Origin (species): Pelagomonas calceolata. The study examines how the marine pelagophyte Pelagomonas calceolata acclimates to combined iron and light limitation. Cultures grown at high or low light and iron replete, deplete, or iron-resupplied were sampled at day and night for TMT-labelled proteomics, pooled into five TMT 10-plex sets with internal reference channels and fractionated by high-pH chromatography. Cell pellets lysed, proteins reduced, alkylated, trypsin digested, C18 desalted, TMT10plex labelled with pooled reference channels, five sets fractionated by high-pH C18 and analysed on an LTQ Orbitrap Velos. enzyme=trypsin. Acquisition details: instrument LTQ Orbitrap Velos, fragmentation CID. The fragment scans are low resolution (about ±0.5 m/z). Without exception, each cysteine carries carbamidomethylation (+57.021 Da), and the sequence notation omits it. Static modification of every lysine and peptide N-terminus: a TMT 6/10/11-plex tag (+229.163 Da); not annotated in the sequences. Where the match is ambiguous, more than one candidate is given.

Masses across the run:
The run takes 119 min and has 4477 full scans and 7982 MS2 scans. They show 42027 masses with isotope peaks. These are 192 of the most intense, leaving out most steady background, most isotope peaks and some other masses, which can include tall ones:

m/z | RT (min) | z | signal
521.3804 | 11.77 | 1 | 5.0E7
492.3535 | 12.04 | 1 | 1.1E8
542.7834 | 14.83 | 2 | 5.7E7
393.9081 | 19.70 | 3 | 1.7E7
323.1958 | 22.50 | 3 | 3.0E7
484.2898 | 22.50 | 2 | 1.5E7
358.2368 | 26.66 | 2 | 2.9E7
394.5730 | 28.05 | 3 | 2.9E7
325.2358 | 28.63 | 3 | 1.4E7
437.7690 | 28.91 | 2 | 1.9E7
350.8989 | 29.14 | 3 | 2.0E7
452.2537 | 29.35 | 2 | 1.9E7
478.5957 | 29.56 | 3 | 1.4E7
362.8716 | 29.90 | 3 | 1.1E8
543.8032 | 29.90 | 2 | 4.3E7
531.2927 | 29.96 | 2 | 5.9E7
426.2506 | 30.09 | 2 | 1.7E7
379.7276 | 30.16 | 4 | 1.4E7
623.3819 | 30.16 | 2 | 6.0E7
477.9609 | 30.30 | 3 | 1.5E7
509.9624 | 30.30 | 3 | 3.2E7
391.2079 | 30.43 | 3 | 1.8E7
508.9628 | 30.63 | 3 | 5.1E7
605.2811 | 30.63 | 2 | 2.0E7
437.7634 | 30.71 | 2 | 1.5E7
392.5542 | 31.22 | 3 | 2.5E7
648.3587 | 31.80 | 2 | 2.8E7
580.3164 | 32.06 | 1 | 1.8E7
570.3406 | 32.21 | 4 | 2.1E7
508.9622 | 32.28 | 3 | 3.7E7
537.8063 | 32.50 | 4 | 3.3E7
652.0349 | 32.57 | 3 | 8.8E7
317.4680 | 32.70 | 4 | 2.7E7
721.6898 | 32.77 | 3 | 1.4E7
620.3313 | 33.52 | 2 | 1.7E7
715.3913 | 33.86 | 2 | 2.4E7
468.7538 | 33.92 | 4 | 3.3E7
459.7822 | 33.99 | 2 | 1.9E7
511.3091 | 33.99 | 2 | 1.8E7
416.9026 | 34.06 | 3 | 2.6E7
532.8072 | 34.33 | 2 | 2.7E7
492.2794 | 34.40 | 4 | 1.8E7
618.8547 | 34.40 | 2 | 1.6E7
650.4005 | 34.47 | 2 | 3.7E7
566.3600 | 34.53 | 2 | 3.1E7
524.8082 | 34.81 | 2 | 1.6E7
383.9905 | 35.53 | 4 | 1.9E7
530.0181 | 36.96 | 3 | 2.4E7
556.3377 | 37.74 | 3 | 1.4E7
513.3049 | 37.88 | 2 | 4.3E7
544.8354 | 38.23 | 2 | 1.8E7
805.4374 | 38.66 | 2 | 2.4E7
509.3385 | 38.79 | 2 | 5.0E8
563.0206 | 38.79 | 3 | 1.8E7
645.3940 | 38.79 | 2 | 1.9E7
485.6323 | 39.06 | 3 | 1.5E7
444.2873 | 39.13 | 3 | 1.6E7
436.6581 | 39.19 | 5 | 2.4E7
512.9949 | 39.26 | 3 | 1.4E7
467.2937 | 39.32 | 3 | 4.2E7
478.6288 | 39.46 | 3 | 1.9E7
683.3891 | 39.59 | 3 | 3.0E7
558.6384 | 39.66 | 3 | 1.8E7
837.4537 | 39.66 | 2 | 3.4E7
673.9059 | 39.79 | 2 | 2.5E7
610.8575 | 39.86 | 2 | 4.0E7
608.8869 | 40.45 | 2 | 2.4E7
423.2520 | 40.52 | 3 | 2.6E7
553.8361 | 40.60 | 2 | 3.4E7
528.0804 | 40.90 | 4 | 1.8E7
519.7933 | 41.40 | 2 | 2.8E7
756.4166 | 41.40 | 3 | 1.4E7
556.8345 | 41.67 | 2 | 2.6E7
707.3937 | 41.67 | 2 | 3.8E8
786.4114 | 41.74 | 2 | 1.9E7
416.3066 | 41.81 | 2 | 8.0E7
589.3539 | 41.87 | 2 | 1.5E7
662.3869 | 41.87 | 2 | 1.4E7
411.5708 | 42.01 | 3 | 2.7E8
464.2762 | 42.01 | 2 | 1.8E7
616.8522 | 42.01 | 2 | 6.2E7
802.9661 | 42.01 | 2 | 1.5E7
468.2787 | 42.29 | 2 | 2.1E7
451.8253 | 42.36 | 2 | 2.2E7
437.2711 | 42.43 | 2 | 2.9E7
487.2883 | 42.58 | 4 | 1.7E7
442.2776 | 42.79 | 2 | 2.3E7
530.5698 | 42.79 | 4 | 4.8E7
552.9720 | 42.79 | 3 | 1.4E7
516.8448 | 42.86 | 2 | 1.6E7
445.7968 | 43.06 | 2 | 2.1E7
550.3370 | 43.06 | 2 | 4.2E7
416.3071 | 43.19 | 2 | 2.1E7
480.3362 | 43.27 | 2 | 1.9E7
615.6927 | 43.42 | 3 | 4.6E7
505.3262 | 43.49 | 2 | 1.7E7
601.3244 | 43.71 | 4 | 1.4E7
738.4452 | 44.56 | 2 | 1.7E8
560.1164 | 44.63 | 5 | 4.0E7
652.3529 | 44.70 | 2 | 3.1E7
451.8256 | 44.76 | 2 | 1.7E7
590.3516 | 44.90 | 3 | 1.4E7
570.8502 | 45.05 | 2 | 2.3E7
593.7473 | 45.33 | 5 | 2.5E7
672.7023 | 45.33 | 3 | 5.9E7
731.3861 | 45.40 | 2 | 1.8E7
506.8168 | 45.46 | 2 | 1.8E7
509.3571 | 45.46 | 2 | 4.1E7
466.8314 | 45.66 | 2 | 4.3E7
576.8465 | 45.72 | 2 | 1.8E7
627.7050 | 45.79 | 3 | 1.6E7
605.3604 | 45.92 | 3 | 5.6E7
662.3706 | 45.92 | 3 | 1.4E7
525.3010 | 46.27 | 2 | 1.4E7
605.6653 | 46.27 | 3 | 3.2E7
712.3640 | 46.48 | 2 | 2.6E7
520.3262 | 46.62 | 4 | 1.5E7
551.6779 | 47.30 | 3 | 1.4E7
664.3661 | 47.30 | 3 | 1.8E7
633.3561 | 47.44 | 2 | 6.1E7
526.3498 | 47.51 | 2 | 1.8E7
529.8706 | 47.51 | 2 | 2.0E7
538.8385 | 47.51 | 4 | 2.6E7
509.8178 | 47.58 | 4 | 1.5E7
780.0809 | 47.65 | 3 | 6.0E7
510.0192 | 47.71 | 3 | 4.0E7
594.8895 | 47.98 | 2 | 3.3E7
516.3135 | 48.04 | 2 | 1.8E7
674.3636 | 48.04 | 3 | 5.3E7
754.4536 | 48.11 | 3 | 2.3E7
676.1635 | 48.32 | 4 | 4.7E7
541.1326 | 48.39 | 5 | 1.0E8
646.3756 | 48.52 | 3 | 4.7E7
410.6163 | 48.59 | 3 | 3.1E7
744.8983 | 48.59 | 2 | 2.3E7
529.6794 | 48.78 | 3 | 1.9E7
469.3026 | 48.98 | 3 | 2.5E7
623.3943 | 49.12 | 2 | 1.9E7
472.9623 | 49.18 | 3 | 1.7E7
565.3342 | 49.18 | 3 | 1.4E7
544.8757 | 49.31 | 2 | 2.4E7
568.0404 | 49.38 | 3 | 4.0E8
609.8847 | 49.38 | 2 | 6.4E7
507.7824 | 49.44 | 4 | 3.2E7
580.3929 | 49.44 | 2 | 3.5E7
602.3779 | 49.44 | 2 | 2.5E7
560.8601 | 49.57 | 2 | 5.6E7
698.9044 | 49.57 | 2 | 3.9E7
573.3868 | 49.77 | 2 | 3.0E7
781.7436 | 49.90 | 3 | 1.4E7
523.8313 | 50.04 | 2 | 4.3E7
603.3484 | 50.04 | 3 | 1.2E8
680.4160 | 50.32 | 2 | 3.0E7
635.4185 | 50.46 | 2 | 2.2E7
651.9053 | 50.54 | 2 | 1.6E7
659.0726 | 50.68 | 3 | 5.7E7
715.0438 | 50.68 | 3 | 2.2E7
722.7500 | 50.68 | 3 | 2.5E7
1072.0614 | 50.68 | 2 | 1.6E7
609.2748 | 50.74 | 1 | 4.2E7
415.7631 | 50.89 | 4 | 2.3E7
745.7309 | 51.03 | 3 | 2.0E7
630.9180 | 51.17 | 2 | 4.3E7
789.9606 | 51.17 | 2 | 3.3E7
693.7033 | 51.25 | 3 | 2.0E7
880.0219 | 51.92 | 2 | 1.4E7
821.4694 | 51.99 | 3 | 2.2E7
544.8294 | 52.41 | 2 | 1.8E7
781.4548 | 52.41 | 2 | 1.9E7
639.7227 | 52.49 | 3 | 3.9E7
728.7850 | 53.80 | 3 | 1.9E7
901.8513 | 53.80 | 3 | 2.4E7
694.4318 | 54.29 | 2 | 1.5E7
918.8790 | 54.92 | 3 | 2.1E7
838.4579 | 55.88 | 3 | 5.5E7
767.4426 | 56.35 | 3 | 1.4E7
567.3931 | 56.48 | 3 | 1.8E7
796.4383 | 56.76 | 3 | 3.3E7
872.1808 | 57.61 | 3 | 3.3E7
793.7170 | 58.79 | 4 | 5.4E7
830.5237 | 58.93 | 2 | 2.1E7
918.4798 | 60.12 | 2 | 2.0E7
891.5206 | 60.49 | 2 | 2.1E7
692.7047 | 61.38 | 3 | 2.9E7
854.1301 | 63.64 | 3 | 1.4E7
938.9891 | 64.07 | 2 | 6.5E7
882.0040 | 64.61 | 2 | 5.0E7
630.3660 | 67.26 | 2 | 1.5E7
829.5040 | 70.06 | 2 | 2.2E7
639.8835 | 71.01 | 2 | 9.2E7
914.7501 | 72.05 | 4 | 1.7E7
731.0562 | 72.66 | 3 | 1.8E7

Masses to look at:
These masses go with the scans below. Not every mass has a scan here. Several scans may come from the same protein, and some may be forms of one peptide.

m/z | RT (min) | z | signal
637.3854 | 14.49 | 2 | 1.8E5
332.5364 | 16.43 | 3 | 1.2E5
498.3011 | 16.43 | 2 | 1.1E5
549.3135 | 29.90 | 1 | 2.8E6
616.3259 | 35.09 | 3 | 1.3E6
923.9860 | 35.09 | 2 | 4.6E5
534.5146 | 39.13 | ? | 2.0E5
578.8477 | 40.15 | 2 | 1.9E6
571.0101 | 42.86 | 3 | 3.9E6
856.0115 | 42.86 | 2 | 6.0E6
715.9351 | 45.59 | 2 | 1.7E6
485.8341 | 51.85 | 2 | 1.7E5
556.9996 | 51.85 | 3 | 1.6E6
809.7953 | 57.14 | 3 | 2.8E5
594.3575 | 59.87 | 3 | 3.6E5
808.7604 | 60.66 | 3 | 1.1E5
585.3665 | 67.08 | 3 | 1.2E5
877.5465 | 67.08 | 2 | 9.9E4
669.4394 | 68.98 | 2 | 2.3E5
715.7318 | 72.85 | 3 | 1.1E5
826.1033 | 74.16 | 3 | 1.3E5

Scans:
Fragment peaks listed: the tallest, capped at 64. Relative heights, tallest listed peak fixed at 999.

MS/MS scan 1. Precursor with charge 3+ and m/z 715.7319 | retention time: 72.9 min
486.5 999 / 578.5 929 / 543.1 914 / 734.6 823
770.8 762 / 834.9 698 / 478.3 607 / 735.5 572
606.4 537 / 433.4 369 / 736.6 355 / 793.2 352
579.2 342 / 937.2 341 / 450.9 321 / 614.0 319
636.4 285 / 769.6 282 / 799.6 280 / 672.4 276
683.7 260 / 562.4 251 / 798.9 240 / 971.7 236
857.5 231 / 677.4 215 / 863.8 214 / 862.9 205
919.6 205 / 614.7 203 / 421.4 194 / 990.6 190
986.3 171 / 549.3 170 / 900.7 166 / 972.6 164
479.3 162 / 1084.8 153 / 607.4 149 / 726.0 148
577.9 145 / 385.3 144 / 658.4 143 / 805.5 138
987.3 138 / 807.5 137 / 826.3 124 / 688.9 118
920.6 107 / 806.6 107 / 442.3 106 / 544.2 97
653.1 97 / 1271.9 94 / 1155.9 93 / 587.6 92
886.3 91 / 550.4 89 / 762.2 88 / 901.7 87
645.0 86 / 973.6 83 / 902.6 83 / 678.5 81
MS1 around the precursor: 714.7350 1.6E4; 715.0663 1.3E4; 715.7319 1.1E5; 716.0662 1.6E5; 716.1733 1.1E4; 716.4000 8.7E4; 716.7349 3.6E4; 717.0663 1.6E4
Ranked matches:
- GALAGGLMALAANAGAGAGFVR 99%
Protein: TOG domain-containing protein (PECAL_2P13600, A0A8J2SB86)
Peak assignments: 421.4 y3; 478.3 y4; 479.3 y4 iso1; 486.5 b9^2+; 543.1 b10^2+; 549.3 y5; 578.5 b11^2+; 606.4 y6; 607.4 y6 iso1; 614.0 b12^2+; 677.4 y7; 678.5 y7 iso1; 688.9 y15^2+; 726.0 b15-H2O^2+; 734.6 y8; 769.6 b7; 770.8 b16^2+; 798.9 b17^2+; 805.5 y9; 834.9 b18^2+; 900.7 b8; 901.7 b8 iso1; 919.6 y10; 920.6 y10 iso1; 971.7 b9; 972.6 b9 iso1; 986.3 b21^2+; 990.6 y11; 1084.8 b10; 1155.9 b11

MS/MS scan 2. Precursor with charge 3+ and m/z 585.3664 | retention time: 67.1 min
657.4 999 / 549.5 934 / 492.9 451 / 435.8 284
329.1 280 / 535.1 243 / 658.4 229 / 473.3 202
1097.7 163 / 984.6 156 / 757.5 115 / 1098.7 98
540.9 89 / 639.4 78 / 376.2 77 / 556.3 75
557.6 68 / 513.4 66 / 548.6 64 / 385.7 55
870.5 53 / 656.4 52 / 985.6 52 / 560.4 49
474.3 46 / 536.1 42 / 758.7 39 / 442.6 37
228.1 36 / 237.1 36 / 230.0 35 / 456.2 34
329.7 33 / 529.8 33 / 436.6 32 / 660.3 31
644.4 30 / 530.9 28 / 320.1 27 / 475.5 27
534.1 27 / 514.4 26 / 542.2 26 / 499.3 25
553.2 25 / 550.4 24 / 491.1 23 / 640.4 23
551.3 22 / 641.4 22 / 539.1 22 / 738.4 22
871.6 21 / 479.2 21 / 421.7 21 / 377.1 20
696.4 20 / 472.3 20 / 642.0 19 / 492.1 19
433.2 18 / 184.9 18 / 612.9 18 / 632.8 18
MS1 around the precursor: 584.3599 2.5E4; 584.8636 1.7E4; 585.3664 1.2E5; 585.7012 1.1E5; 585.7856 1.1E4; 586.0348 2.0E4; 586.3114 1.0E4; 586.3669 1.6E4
Ranked matches:
- VSLDLLNLPSPK 99%
Protein: Uncharacterized protein (PECAL_5P15180, A0A8J2WQV8)
Peak assignments: 329.1 b1 or y4^2+; 376.2 y1; 377.1 y1 iso1; 385.7 y5^2+; 435.8 b6^2+; 473.3 y2; 474.3 y2 iso1; 492.9 b7^2+; 499.3 y7^2+; 549.5 b8^2+; 560.4 y3; 639.4 y4-H2O; 644.4 b4; 657.4 y4; 658.4 y4 iso1; 757.5 b5; 758.7 b5 iso1; 870.5 b6; 871.6 b6 iso1; 984.6 b7; 985.6 b7 iso1; 1097.7 b8; 1098.7 b8 iso1

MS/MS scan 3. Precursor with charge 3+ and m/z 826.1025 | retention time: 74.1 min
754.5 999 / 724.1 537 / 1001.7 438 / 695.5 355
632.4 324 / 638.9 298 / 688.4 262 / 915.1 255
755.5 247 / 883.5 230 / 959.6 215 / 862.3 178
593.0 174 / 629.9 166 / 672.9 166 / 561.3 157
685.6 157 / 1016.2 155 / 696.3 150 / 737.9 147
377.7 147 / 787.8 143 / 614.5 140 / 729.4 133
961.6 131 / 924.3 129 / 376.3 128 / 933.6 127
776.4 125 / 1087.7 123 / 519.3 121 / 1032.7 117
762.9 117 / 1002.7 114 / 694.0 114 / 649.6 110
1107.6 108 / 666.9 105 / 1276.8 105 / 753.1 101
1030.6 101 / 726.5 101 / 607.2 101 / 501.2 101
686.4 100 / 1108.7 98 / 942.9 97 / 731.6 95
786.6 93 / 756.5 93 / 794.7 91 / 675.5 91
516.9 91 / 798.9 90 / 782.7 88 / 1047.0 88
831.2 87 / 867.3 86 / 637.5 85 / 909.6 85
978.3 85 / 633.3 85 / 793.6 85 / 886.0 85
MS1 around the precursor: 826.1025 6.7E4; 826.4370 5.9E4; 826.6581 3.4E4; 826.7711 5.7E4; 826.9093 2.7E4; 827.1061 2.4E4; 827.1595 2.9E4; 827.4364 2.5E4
Ranked matches:
- ATVIAEFADEIGFEPPQGSLR 99%
Protein: Plastid lipid-associated protein/fibrillin conserved domain-containing protein (PECAL_4P04250, A0A8J2SUE0)
Peak assignments: 377.7 y7^2+; 614.5 b4; 629.9 b10-H2O^2+; 638.9 b10^2+; 685.6 b5; 695.5 b11^2+; 724.1 b12^2+; 754.5 y7; 755.5 y7 iso1; 883.5 y8; 933.6 a7; 961.6 b7; 1030.6 y9; 1032.7 b8; 1087.7 y10; 1276.8 b10

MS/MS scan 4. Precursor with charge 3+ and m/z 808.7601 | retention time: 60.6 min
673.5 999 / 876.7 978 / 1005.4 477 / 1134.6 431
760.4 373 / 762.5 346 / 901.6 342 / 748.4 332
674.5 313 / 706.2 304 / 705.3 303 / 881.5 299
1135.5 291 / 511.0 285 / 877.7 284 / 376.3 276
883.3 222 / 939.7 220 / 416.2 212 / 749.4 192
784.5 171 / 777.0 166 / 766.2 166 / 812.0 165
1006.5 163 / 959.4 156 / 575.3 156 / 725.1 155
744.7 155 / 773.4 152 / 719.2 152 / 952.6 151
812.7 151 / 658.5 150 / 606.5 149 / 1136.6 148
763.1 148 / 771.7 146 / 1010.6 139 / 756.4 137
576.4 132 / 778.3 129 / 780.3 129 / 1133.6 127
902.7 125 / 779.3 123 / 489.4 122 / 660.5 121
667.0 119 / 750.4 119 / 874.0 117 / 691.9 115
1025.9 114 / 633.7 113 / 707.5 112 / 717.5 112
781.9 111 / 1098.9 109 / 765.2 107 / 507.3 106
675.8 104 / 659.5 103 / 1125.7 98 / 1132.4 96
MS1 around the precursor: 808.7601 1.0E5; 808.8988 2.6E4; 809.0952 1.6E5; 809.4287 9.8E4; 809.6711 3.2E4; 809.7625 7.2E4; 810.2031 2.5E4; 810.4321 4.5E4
Ranked matches:
- ADFWRDETCLVEPSLK 99%
Protein: GCK domain-containing protein (PECAL_5P06740, A0A8J2SSM4)
Peak assignments: 376.3 y1; 416.2 b2; 489.4 y2; 575.3 b7^2+; 576.4 y3; 673.5 y4; 674.5 y4 iso1; 706.2 b9^2+; 760.4 y11^2+; 762.5 b10^2+; 784.5 y5-H2O; 812.0 b11^2+; 876.7 b12^2+; 901.6 y6; 902.7 y6 iso1; 1005.4 y14^2+

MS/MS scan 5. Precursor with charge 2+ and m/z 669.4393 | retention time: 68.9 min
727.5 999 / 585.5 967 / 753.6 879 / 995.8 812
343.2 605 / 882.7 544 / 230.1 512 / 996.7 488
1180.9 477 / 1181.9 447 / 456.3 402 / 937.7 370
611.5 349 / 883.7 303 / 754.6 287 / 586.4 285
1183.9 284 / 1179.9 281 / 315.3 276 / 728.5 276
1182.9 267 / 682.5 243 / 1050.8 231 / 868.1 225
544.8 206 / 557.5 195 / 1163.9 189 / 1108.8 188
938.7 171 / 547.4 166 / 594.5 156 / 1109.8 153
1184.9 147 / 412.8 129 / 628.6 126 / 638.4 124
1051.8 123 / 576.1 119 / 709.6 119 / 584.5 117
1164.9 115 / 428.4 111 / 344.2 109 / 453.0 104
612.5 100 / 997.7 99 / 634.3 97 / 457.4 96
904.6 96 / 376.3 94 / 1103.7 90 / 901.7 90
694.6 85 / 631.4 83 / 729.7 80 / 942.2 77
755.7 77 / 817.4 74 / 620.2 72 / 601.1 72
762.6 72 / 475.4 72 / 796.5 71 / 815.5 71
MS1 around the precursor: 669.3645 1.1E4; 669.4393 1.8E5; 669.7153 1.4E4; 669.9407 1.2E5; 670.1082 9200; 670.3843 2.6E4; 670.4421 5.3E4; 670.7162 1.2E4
Ranked matches:
- LLEAAPLLLR 99%
Protein: TOG domain-containing protein (PECAL_2P13600, A0A8J2SB86)
Peak assignments: 315.3 a1; 343.2 b1; 428.4 a2; 456.3 b2; 457.4 b2 iso1; 557.5 a3; 585.5 b3; 586.4 b3 iso1; 594.5 y5-NH3; 611.5 y5; 612.5 y5 iso1; 628.6 a4; 638.4 b4-H2O; 682.5 y6; 709.6 b5-H2O; 727.5 b5; 728.5 b5 iso1; 753.6 y7; 754.6 y7 iso1; 796.5 a6; 882.7 y8; 883.7 y8 iso1; 937.7 b7; 938.7 b7 iso1; 995.8 y9; 996.7 y9 iso1; 1050.8 b8; 1051.8 b8 iso1; 1163.9 b9; 1164.9 b9 iso1

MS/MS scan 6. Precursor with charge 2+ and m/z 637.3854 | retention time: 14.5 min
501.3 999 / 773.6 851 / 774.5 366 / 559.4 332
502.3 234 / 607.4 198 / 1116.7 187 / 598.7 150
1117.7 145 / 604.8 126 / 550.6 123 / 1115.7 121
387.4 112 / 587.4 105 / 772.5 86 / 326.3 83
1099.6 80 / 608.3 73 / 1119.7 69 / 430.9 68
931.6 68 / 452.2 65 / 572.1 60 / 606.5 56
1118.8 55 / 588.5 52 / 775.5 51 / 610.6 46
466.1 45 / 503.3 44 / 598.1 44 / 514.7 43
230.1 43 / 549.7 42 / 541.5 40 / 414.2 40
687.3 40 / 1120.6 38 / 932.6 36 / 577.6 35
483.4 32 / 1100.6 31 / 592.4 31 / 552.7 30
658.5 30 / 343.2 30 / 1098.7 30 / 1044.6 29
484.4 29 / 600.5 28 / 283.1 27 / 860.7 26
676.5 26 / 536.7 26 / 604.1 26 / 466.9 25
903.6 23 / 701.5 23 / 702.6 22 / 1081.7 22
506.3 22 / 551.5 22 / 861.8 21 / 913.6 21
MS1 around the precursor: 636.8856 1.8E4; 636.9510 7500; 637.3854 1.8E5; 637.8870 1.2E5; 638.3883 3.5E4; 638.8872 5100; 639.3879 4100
Ranked matches:
- KADSAPAR 99%
Protein: LOV domain-containing protein (PCAL00307_LOCUS12927, A0A6S8VEK6)
Peak assignments: 343.2 y3; 414.2 y4; 483.4 y5-H2O; 501.3 y5; 502.3 y5 iso1; 550.6 b7^2+; 559.4 a1; 587.4 b1; 588.5 b1 iso1; 658.5 b2; 687.3 y7; 773.6 b3; 774.5 b3 iso1; 860.7 b4; 903.6 a5; 913.6 b5-H2O; 931.6 b5; 932.6 b5 iso1; 1081.7 b7-H2O; 1099.6 b7; 1100.6 b7 iso1

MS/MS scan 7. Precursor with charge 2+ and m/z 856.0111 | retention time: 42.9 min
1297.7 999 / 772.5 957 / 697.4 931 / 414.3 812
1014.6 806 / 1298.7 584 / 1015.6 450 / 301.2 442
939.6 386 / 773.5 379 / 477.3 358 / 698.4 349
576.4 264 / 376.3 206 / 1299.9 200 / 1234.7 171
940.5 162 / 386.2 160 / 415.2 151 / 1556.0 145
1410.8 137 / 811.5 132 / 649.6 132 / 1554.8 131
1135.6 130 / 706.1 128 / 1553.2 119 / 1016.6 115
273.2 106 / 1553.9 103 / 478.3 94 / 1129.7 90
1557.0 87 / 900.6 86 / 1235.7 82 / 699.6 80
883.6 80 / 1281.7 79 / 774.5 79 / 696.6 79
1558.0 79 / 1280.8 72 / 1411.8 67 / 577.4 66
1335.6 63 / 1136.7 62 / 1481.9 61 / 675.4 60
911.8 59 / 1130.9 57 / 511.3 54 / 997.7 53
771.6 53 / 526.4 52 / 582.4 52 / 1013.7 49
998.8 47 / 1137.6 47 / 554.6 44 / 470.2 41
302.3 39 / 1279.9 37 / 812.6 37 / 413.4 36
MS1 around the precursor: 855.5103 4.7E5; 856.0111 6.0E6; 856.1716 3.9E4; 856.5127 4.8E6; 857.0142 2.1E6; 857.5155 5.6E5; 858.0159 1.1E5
Ranked matches:
- ALPADNQPVVTK 99%
Protein: Fe/B12 periplasmic-binding domain-containing protein (PECAL_1P27950, A0A8J2WY44)
Peak assignments: 273.2 a1; 301.2 b1; 376.3 y1; 386.2 a2; 414.3 b2; 415.2 b2 iso1; 477.3 y2; 478.3 y2 iso1; 511.3 b3; 576.4 y3; 577.4 y3 iso1; 582.4 b4; 649.6 y10^2+; 675.4 y4; 697.4 b5; 698.4 b5 iso1; 706.1 y11^2+; 772.5 y5; 773.5 y5 iso1; 811.5 b6; 812.6 b6 iso1; 883.6 y6-NH3; 900.6 y6; 939.6 b7; 940.5 b7 iso1; 997.7 y7-NH3; 1014.6 y7; 1015.6 y7 iso1; 1129.7 y8; 1135.6 b9; 1136.7 b9 iso1; 1234.7 b10; 1235.7 b10 iso1; 1279.9 y10-H2O; 1280.8 y10-NH3; 1297.7 y10; 1298.7 y10 iso1; 1410.8 y11; 1411.8 y11 iso1

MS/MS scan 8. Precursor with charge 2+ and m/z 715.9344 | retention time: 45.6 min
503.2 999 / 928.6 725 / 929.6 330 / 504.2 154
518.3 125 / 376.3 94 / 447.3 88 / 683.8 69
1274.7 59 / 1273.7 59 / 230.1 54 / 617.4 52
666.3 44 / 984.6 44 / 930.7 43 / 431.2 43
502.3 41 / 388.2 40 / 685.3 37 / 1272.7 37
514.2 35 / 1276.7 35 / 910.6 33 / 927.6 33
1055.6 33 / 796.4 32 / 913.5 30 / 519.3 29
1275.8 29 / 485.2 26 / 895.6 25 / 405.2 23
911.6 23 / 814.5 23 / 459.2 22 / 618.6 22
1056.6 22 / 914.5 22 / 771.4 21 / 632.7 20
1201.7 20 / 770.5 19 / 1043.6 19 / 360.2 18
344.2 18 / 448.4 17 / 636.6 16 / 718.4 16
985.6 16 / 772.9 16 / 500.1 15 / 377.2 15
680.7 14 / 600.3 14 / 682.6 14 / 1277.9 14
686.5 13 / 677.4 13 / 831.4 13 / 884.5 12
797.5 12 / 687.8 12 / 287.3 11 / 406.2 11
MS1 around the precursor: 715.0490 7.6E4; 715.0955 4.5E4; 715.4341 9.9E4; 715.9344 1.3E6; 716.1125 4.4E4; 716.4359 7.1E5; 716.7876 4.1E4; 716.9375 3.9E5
Ranked matches:
- GTDPLTVAAK 99%
Protein: Peroxisomal membrane protein MPV17 (PECAL_5P14170, A0A8J2SQQ0)
Peak assignments: 376.3 y1; 377.2 y1 iso1; 388.2 b2; 447.3 y2; 448.4 y2 iso1; 485.2 b3-H2O; 503.2 b3; 504.2 b3 iso1; 518.3 y3; 519.3 y3 iso1; 617.4 y4; 618.6 y4 iso1; 796.4 b6-H2O; 797.5 b6-H2O iso1; 895.6 b7-H2O; 910.6 y7-H2O; 913.5 b7; 914.5 b7 iso1; 928.6 y7; 929.6 y7 iso1; 984.6 b8; 985.6 b8 iso1; 1055.6 b9; 1056.6 b9 iso1

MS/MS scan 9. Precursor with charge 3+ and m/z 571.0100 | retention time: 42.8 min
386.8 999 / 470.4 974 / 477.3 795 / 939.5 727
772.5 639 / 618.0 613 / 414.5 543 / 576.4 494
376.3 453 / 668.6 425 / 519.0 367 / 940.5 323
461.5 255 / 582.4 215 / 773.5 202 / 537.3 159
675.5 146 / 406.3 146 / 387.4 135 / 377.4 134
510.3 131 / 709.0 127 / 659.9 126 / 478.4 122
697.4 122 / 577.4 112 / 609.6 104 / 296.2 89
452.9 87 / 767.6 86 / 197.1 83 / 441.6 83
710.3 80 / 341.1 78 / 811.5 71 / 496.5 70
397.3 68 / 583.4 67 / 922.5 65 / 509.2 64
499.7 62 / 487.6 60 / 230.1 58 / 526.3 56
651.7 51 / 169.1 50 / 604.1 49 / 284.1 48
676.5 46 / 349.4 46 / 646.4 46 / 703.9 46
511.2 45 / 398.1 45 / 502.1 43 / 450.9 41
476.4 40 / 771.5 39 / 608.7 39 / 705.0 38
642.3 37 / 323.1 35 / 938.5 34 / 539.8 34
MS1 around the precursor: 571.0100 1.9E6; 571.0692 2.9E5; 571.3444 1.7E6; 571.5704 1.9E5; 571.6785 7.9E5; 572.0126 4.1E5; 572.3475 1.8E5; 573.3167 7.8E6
The same neutral mass as scan 7, at another charge and at about the same time. The peaks in common include that scan's b5, b6, b7, y1, y2, y3, y4 and y5.
Ranked matches:
- ALPADNQPVVTK 99%
Protein: Fe/B12 periplasmic-binding domain-containing protein (PECAL_1P27950, A0A8J2WY44)
Peak assignments: 376.3 y1; 377.4 y1 iso1; 386.8 y5^2+; 406.3 b6^2+; 450.9 y6^2+; 461.5 b7-H2O^2+; 470.4 b7^2+; 477.3 y2; 478.4 y2 iso1; 510.3 b8-H2O^2+ or b8-NH3^2+; 519.0 b8^2+; 576.4 y3; 577.4 y3 iso1; 582.4 b4; 583.4 b4 iso1; 618.0 b10^2+; 668.6 b11^2+; 675.5 y4; 676.5 y4 iso1; 697.4 b5; 772.5 y5; 773.5 y5 iso1; 811.5 b6; 922.5 b7-NH3; 939.5 b7; 940.5 b7 iso1

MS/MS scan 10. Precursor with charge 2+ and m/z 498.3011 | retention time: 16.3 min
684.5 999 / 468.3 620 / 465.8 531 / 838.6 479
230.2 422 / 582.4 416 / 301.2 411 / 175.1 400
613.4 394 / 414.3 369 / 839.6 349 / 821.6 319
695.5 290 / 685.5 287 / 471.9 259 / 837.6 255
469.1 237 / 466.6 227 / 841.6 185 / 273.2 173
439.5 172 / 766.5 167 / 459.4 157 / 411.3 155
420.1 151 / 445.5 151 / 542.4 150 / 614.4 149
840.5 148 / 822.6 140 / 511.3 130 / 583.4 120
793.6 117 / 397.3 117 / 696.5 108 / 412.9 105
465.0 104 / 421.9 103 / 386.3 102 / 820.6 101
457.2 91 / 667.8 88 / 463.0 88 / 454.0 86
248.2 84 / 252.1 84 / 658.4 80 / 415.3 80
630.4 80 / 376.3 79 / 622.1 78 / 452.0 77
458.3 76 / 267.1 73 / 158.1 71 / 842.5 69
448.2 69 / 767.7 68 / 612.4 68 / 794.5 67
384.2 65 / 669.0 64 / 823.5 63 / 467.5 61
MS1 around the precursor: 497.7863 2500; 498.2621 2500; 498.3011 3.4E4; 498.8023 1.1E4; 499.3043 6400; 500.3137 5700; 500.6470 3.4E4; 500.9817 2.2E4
Ranked matches:
- AIAGAAHR 98%
Protein: proteasome endopeptidase complex (PECAL_6P04850, A0A8J2X3D9)
Peak assignments: 158.1 y1-NH3; 175.1 y1; 273.2 a1; 301.2 b1; 386.3 a2; 414.3 b2; 415.3 b2 iso1; 511.3 y5; 542.4 b4; 582.4 y6; 583.4 y6 iso1; 613.4 b5; 614.4 b5 iso1; 684.5 b6; 685.5 b6 iso1; 695.5 y7; 696.5 y7 iso1; 793.6 a7; 821.6 b7; 822.6 b7 iso1

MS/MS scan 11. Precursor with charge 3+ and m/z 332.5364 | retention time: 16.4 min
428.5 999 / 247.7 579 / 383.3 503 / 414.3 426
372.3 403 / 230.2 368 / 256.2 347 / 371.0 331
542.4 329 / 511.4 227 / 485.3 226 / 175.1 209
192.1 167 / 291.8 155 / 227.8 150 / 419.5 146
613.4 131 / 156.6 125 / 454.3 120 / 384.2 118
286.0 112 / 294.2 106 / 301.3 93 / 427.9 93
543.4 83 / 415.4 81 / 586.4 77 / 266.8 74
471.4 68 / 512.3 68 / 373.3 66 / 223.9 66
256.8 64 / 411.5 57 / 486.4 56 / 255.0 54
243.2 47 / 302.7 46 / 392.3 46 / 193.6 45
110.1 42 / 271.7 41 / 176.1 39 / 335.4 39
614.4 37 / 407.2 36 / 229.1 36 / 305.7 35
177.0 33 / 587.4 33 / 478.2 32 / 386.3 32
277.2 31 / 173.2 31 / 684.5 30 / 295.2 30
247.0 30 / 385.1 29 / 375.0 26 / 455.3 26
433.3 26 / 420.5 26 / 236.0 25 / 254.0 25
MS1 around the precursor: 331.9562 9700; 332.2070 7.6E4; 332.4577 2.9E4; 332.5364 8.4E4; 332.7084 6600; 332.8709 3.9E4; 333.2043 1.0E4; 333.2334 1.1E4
Same neutral mass as scan 10, at another charge and at about the same time. Shared peaks include scan 10's b1, b2, b4, b5, b6, y1 and y5.
Ranked matches:
- AIAGAAHR 99%
Protein: proteasome endopeptidase complex (PECAL_6P04850, A0A8J2X3D9)
Peak assignments: 110.1 imm. H; 156.6 y2^2+; 175.1 y1; 192.1 y3^2+; 227.8 y4^2+; 256.2 y5^2+; 271.7 b4^2+; 291.8 y6^2+; 294.2 y2-H2O; 301.3 b1; 383.3 y3; 384.2 y3 iso1; 386.3 a2; 414.3 b2; 415.4 b2 iso1; 454.3 y4; 455.3 y4 iso1; 485.3 b3; 486.4 b3 iso1; 511.4 y5; 512.3 y5 iso1; 542.4 b4; 543.4 b4 iso1; 613.4 b5; 614.4 b5 iso1; 684.5 b6

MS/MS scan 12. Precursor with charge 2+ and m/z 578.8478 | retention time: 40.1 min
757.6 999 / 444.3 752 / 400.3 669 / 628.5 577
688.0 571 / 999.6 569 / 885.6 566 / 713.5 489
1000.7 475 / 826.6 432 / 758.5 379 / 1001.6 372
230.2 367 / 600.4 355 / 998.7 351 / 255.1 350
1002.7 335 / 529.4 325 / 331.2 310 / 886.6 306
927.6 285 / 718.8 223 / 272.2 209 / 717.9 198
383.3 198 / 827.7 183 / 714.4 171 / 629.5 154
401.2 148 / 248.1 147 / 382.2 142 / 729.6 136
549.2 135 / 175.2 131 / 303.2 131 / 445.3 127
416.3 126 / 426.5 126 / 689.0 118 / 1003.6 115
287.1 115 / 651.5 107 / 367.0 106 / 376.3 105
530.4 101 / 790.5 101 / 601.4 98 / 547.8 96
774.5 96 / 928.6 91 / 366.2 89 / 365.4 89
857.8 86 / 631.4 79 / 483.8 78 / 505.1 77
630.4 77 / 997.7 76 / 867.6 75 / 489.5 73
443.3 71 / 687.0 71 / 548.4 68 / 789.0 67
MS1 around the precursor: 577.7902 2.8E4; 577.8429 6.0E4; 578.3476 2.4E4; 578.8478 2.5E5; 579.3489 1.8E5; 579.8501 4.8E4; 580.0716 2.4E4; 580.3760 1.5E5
Ranked matches:
- TLLAEQPR 99%
Protein: Anti-silencing function protein 1 (PCAL00307_LOCUS19949, A0A7S4A5L8)
Peak assignments: 175.2 y1; 272.2 y2; 303.2 a1; 331.2 b1; 382.2 y3-H2O; 383.3 y3-NH3; 400.3 y3; 401.2 y3 iso1; 416.3 a2; 444.3 b2; 445.3 b2 iso1; 529.4 y4; 530.4 y4 iso1; 600.4 y5; 601.4 y5 iso1; 628.5 b4; 629.5 b4 iso1; 713.5 y6; 714.4 y6 iso1; 729.6 a5; 757.6 b5; 758.5 b5 iso1; 826.6 y7; 827.7 y7 iso1; 867.6 b6-H2O; 885.6 b6; 886.6 b6 iso1

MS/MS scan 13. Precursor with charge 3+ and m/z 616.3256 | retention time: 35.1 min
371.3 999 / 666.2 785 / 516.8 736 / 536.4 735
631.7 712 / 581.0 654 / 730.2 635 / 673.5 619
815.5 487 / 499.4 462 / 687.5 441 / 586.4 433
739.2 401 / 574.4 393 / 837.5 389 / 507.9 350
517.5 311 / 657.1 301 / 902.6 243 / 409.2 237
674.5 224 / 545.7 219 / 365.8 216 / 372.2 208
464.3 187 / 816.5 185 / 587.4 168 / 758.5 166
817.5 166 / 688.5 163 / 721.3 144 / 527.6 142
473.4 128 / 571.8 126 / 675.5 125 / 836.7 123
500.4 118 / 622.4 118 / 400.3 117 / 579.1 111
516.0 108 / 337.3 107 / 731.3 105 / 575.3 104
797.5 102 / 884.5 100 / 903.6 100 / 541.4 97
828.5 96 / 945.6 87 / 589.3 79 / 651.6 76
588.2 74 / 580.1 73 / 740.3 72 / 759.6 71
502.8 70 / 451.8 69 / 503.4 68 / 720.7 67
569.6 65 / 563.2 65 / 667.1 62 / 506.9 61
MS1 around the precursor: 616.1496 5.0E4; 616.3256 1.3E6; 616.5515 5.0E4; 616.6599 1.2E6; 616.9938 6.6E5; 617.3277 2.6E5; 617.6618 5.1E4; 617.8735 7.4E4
Ranked matches:
- AMAAVGSQSGATSQPVR 99%
Protein: Peptidyl-prolyl cis-trans isomerase (PECAL_4P03910, A0A8J2X073)
Peak assignments: 371.3 y3; 372.2 y3 iso1; 451.8 y9^2+; 464.3 b8-H2O^2+; 473.4 b8^2+; 499.4 y4; 500.4 y4 iso1; 503.4 b3; 506.9 y10-H2O^2+; 507.9 b9-H2O^2+; 516.0 y10^2+; 516.8 b9^2+; 536.4 b10-H2O^2+; 571.8 b11-H2O^2+; 574.4 b4; 575.3 b4 iso1; 581.0 b11^2+; 586.4 y5; 587.4 y5 iso1; 622.4 b12-H2O^2+; 631.7 b12^2+; 666.2 b13-H2O^2+; 673.5 b5; 674.5 b5 iso1; 687.5 y6; 688.5 y6 iso1; 739.2 b14^2+; 758.5 y7; 759.6 y7 iso1; 797.5 y8-H2O; 815.5 y8; 816.5 y8 iso1; 884.5 y9-H2O; 902.6 y9; 903.6 y9 iso1; 945.6 b8

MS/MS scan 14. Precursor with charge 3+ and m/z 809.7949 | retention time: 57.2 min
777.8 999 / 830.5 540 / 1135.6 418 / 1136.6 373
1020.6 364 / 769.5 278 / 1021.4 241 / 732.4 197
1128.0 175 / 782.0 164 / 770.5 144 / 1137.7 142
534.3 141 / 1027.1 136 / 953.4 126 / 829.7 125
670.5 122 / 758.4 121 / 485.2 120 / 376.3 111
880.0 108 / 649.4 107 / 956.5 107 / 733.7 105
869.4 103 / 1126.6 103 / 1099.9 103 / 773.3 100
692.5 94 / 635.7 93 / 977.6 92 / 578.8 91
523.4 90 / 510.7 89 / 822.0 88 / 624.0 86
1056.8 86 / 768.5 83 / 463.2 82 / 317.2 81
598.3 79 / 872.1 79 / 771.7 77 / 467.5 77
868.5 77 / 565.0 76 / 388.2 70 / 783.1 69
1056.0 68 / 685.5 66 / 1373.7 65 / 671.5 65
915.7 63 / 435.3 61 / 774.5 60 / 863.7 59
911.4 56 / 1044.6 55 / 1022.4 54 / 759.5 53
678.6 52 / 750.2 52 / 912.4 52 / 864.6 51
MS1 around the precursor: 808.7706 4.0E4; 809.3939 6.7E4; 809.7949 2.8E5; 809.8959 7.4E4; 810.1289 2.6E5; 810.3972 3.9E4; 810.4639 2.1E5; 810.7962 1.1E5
Ranked matches:
- SAPLSNKLNCDVFFK 99%
Protein: L-serine ammonia-lyase (PECAL_1P19170, A0A8J2SD36)
Peak assignments: 317.2 b1; 376.3 y1; 388.2 b2; 485.2 b3; 523.4 y2; 578.8 b7^2+; 598.3 b4; 635.7 b8^2+; 670.5 y3; 671.5 y3 iso1; 685.5 b5; 692.5 b9^2+; 769.5 y4; 770.5 y4 iso1; 872.1 y10^2+; 915.7 y11^2+; 953.4 b13^2+; 1020.6 y13^2+; 1044.6 y6; 1056.0 y14^2+

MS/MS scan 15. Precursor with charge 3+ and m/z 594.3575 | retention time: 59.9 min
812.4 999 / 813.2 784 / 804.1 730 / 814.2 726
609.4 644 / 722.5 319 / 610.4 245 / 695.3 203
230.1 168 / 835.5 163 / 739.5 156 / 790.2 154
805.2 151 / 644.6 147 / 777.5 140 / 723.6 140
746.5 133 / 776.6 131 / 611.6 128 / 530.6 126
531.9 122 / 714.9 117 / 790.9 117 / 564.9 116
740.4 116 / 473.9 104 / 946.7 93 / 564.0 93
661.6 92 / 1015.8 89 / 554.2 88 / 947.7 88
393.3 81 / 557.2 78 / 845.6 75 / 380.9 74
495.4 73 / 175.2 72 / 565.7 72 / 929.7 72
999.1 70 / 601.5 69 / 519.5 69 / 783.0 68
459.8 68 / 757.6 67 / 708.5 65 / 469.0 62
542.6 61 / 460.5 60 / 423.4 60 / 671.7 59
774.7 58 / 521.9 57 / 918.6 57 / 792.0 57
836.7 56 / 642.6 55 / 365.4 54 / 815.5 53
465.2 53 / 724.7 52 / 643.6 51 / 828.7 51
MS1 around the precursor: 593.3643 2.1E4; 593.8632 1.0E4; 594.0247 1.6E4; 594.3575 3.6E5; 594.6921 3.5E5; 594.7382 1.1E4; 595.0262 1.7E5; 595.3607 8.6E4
Ranked matches:
- YTDLITALKER 99%
Protein: Adenylosuccinate lyase (PECAL_5P17670, A0A8J2X3A7)
Peak assignments: 175.2 y1; 365.4 a1; 393.3 b1; 423.4 y5^2+; 469.0 b6^2+; 473.9 y6^2+; 495.4 b7-H2O^2+; 530.6 y7^2+; 609.4 b3; 610.4 b3 iso1; 644.6 y9^2+; 661.6 y3; 695.3 y10^2+; 722.5 b4; 723.6 b4 iso1; 739.5 b9^2+; 757.6 y4-NH3; 774.7 y4; 804.1 b10^2+; 835.5 b5; 836.7 b5 iso1; 845.6 y5; 918.6 b6-H2O; 929.7 y6-NH3; 946.7 y6

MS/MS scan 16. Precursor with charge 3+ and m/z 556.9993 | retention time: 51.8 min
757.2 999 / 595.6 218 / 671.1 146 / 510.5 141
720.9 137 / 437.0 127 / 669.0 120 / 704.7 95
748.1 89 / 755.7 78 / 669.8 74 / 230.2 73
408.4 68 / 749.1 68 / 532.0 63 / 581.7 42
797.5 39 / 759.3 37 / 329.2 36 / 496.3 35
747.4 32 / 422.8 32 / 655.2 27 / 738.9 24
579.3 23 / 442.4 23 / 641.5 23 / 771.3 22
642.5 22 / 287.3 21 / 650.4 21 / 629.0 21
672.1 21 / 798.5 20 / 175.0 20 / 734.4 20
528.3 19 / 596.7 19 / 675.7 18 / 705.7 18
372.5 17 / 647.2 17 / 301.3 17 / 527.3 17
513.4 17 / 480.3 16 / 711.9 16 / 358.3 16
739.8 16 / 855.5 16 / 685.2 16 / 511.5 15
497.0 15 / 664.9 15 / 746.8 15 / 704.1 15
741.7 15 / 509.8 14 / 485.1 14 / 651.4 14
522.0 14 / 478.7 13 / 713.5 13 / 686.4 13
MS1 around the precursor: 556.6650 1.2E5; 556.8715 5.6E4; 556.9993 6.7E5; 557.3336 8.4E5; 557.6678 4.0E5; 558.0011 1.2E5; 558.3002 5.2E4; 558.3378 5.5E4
Ranked matches:
- VGKEFAVFASR 99%
Protein: Adenylosuccinate lyase (PECAL_5P17670, A0A8J2X3A7)
Peak assignments: 329.2 b1; 437.0 b4^2+; 510.5 b5^2+; 579.3 y5; 595.6 b7^2+; 650.4 y6; 669.0 b8^2+; 671.1 y10^2+; 704.7 b9^2+; 748.1 b10^2+; 797.5 y7; 798.5 y7 iso1

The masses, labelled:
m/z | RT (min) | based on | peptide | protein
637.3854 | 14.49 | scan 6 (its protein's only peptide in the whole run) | KADSAPAR | LOV domain-containing protein (A0A6S8VEK6) (rests on one peptide)
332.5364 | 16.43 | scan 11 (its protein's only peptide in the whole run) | AIAGAAHR | proteasome endopeptidase complex (A0A8J2X3D9) (rests on one peptide)
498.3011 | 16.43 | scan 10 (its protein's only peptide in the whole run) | AIAGAAHR | proteasome endopeptidase complex (A0A8J2X3D9) (rests on one peptide)
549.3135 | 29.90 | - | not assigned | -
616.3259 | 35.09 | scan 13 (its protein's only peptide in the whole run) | AMAAVGSQSGATSQPVR | Peptidyl-prolyl cis-trans isomerase (A0A8J2X073) (rests on one peptide)
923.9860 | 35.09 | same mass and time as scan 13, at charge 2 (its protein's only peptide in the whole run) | AMAAVGSQSGATSQPVR | Peptidyl-prolyl cis-trans isomerase (A0A8J2X073) (rests on one peptide)
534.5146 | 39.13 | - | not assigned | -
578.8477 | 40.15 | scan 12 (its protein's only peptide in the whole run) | TLLAEQPR | Anti-silencing function protein 1 (A0A7S4A5L8) (rests on one peptide)
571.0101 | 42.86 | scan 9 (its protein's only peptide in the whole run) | ALPADNQPVVTK | Fe/B12 periplasmic-binding domain-containing protein (A0A8J2WY44) (rests on one peptide)
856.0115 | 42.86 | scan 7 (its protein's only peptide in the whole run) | ALPADNQPVVTK | Fe/B12 periplasmic-binding domain-containing protein (A0A8J2WY44) (rests on one peptide)
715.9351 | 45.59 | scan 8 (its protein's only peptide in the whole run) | GTDPLTVAAK | Peroxisomal membrane protein MPV17 (A0A8J2SQQ0) (rests on one peptide)
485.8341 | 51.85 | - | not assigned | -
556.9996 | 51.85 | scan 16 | VGKEFAVFASR | Adenylosuccinate lyase (A0A8J2X3A7)
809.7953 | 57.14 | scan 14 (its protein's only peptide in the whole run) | SAPLSNKLNCDVFFK | L-serine ammonia-lyase (A0A8J2SD36) (rests on one peptide)
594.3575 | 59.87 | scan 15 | YTDLITALKER | Adenylosuccinate lyase (A0A8J2X3A7)
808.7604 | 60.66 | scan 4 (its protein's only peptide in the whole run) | ADFWRDETCLVEPSLK | GCK domain-containing protein (A0A8J2SSM4) (rests on one peptide)
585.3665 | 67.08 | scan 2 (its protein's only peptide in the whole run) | VSLDLLNLPSPK | Uncharacterized protein (A0A8J2WQV8) (rests on one peptide)
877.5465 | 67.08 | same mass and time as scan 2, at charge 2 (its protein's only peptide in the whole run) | VSLDLLNLPSPK | Uncharacterized protein (A0A8J2WQV8) (rests on one peptide)
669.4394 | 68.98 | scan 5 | LLEAAPLLLR | TOG domain-containing protein (A0A8J2SB86)
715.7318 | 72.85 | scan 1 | GALAGGLMALAANAGAGAGFVR | TOG domain-containing protein (A0A8J2SB86)
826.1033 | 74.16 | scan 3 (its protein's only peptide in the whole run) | ATVIAEFADEIGFEPPQGSLR | Plastid lipid-associated protein/fibrillin conserved domain-containing protein (A0A8J2SUE0) (rests on one peptide)

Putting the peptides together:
- Scans 1 and 5: 2 peptides of TOG domain-containing protein (PECAL_2P13600, A0A8J2SB86). These scans cover residues 93-114 and 2023-2032 of its 2300 residues.
- Scans 15 and 16: 2 peptides of Adenylosuccinate lyase (PECAL_5P17670, A0A8J2X3A7). These scans cover residues 149-159 and 182-192 of its 461 residues.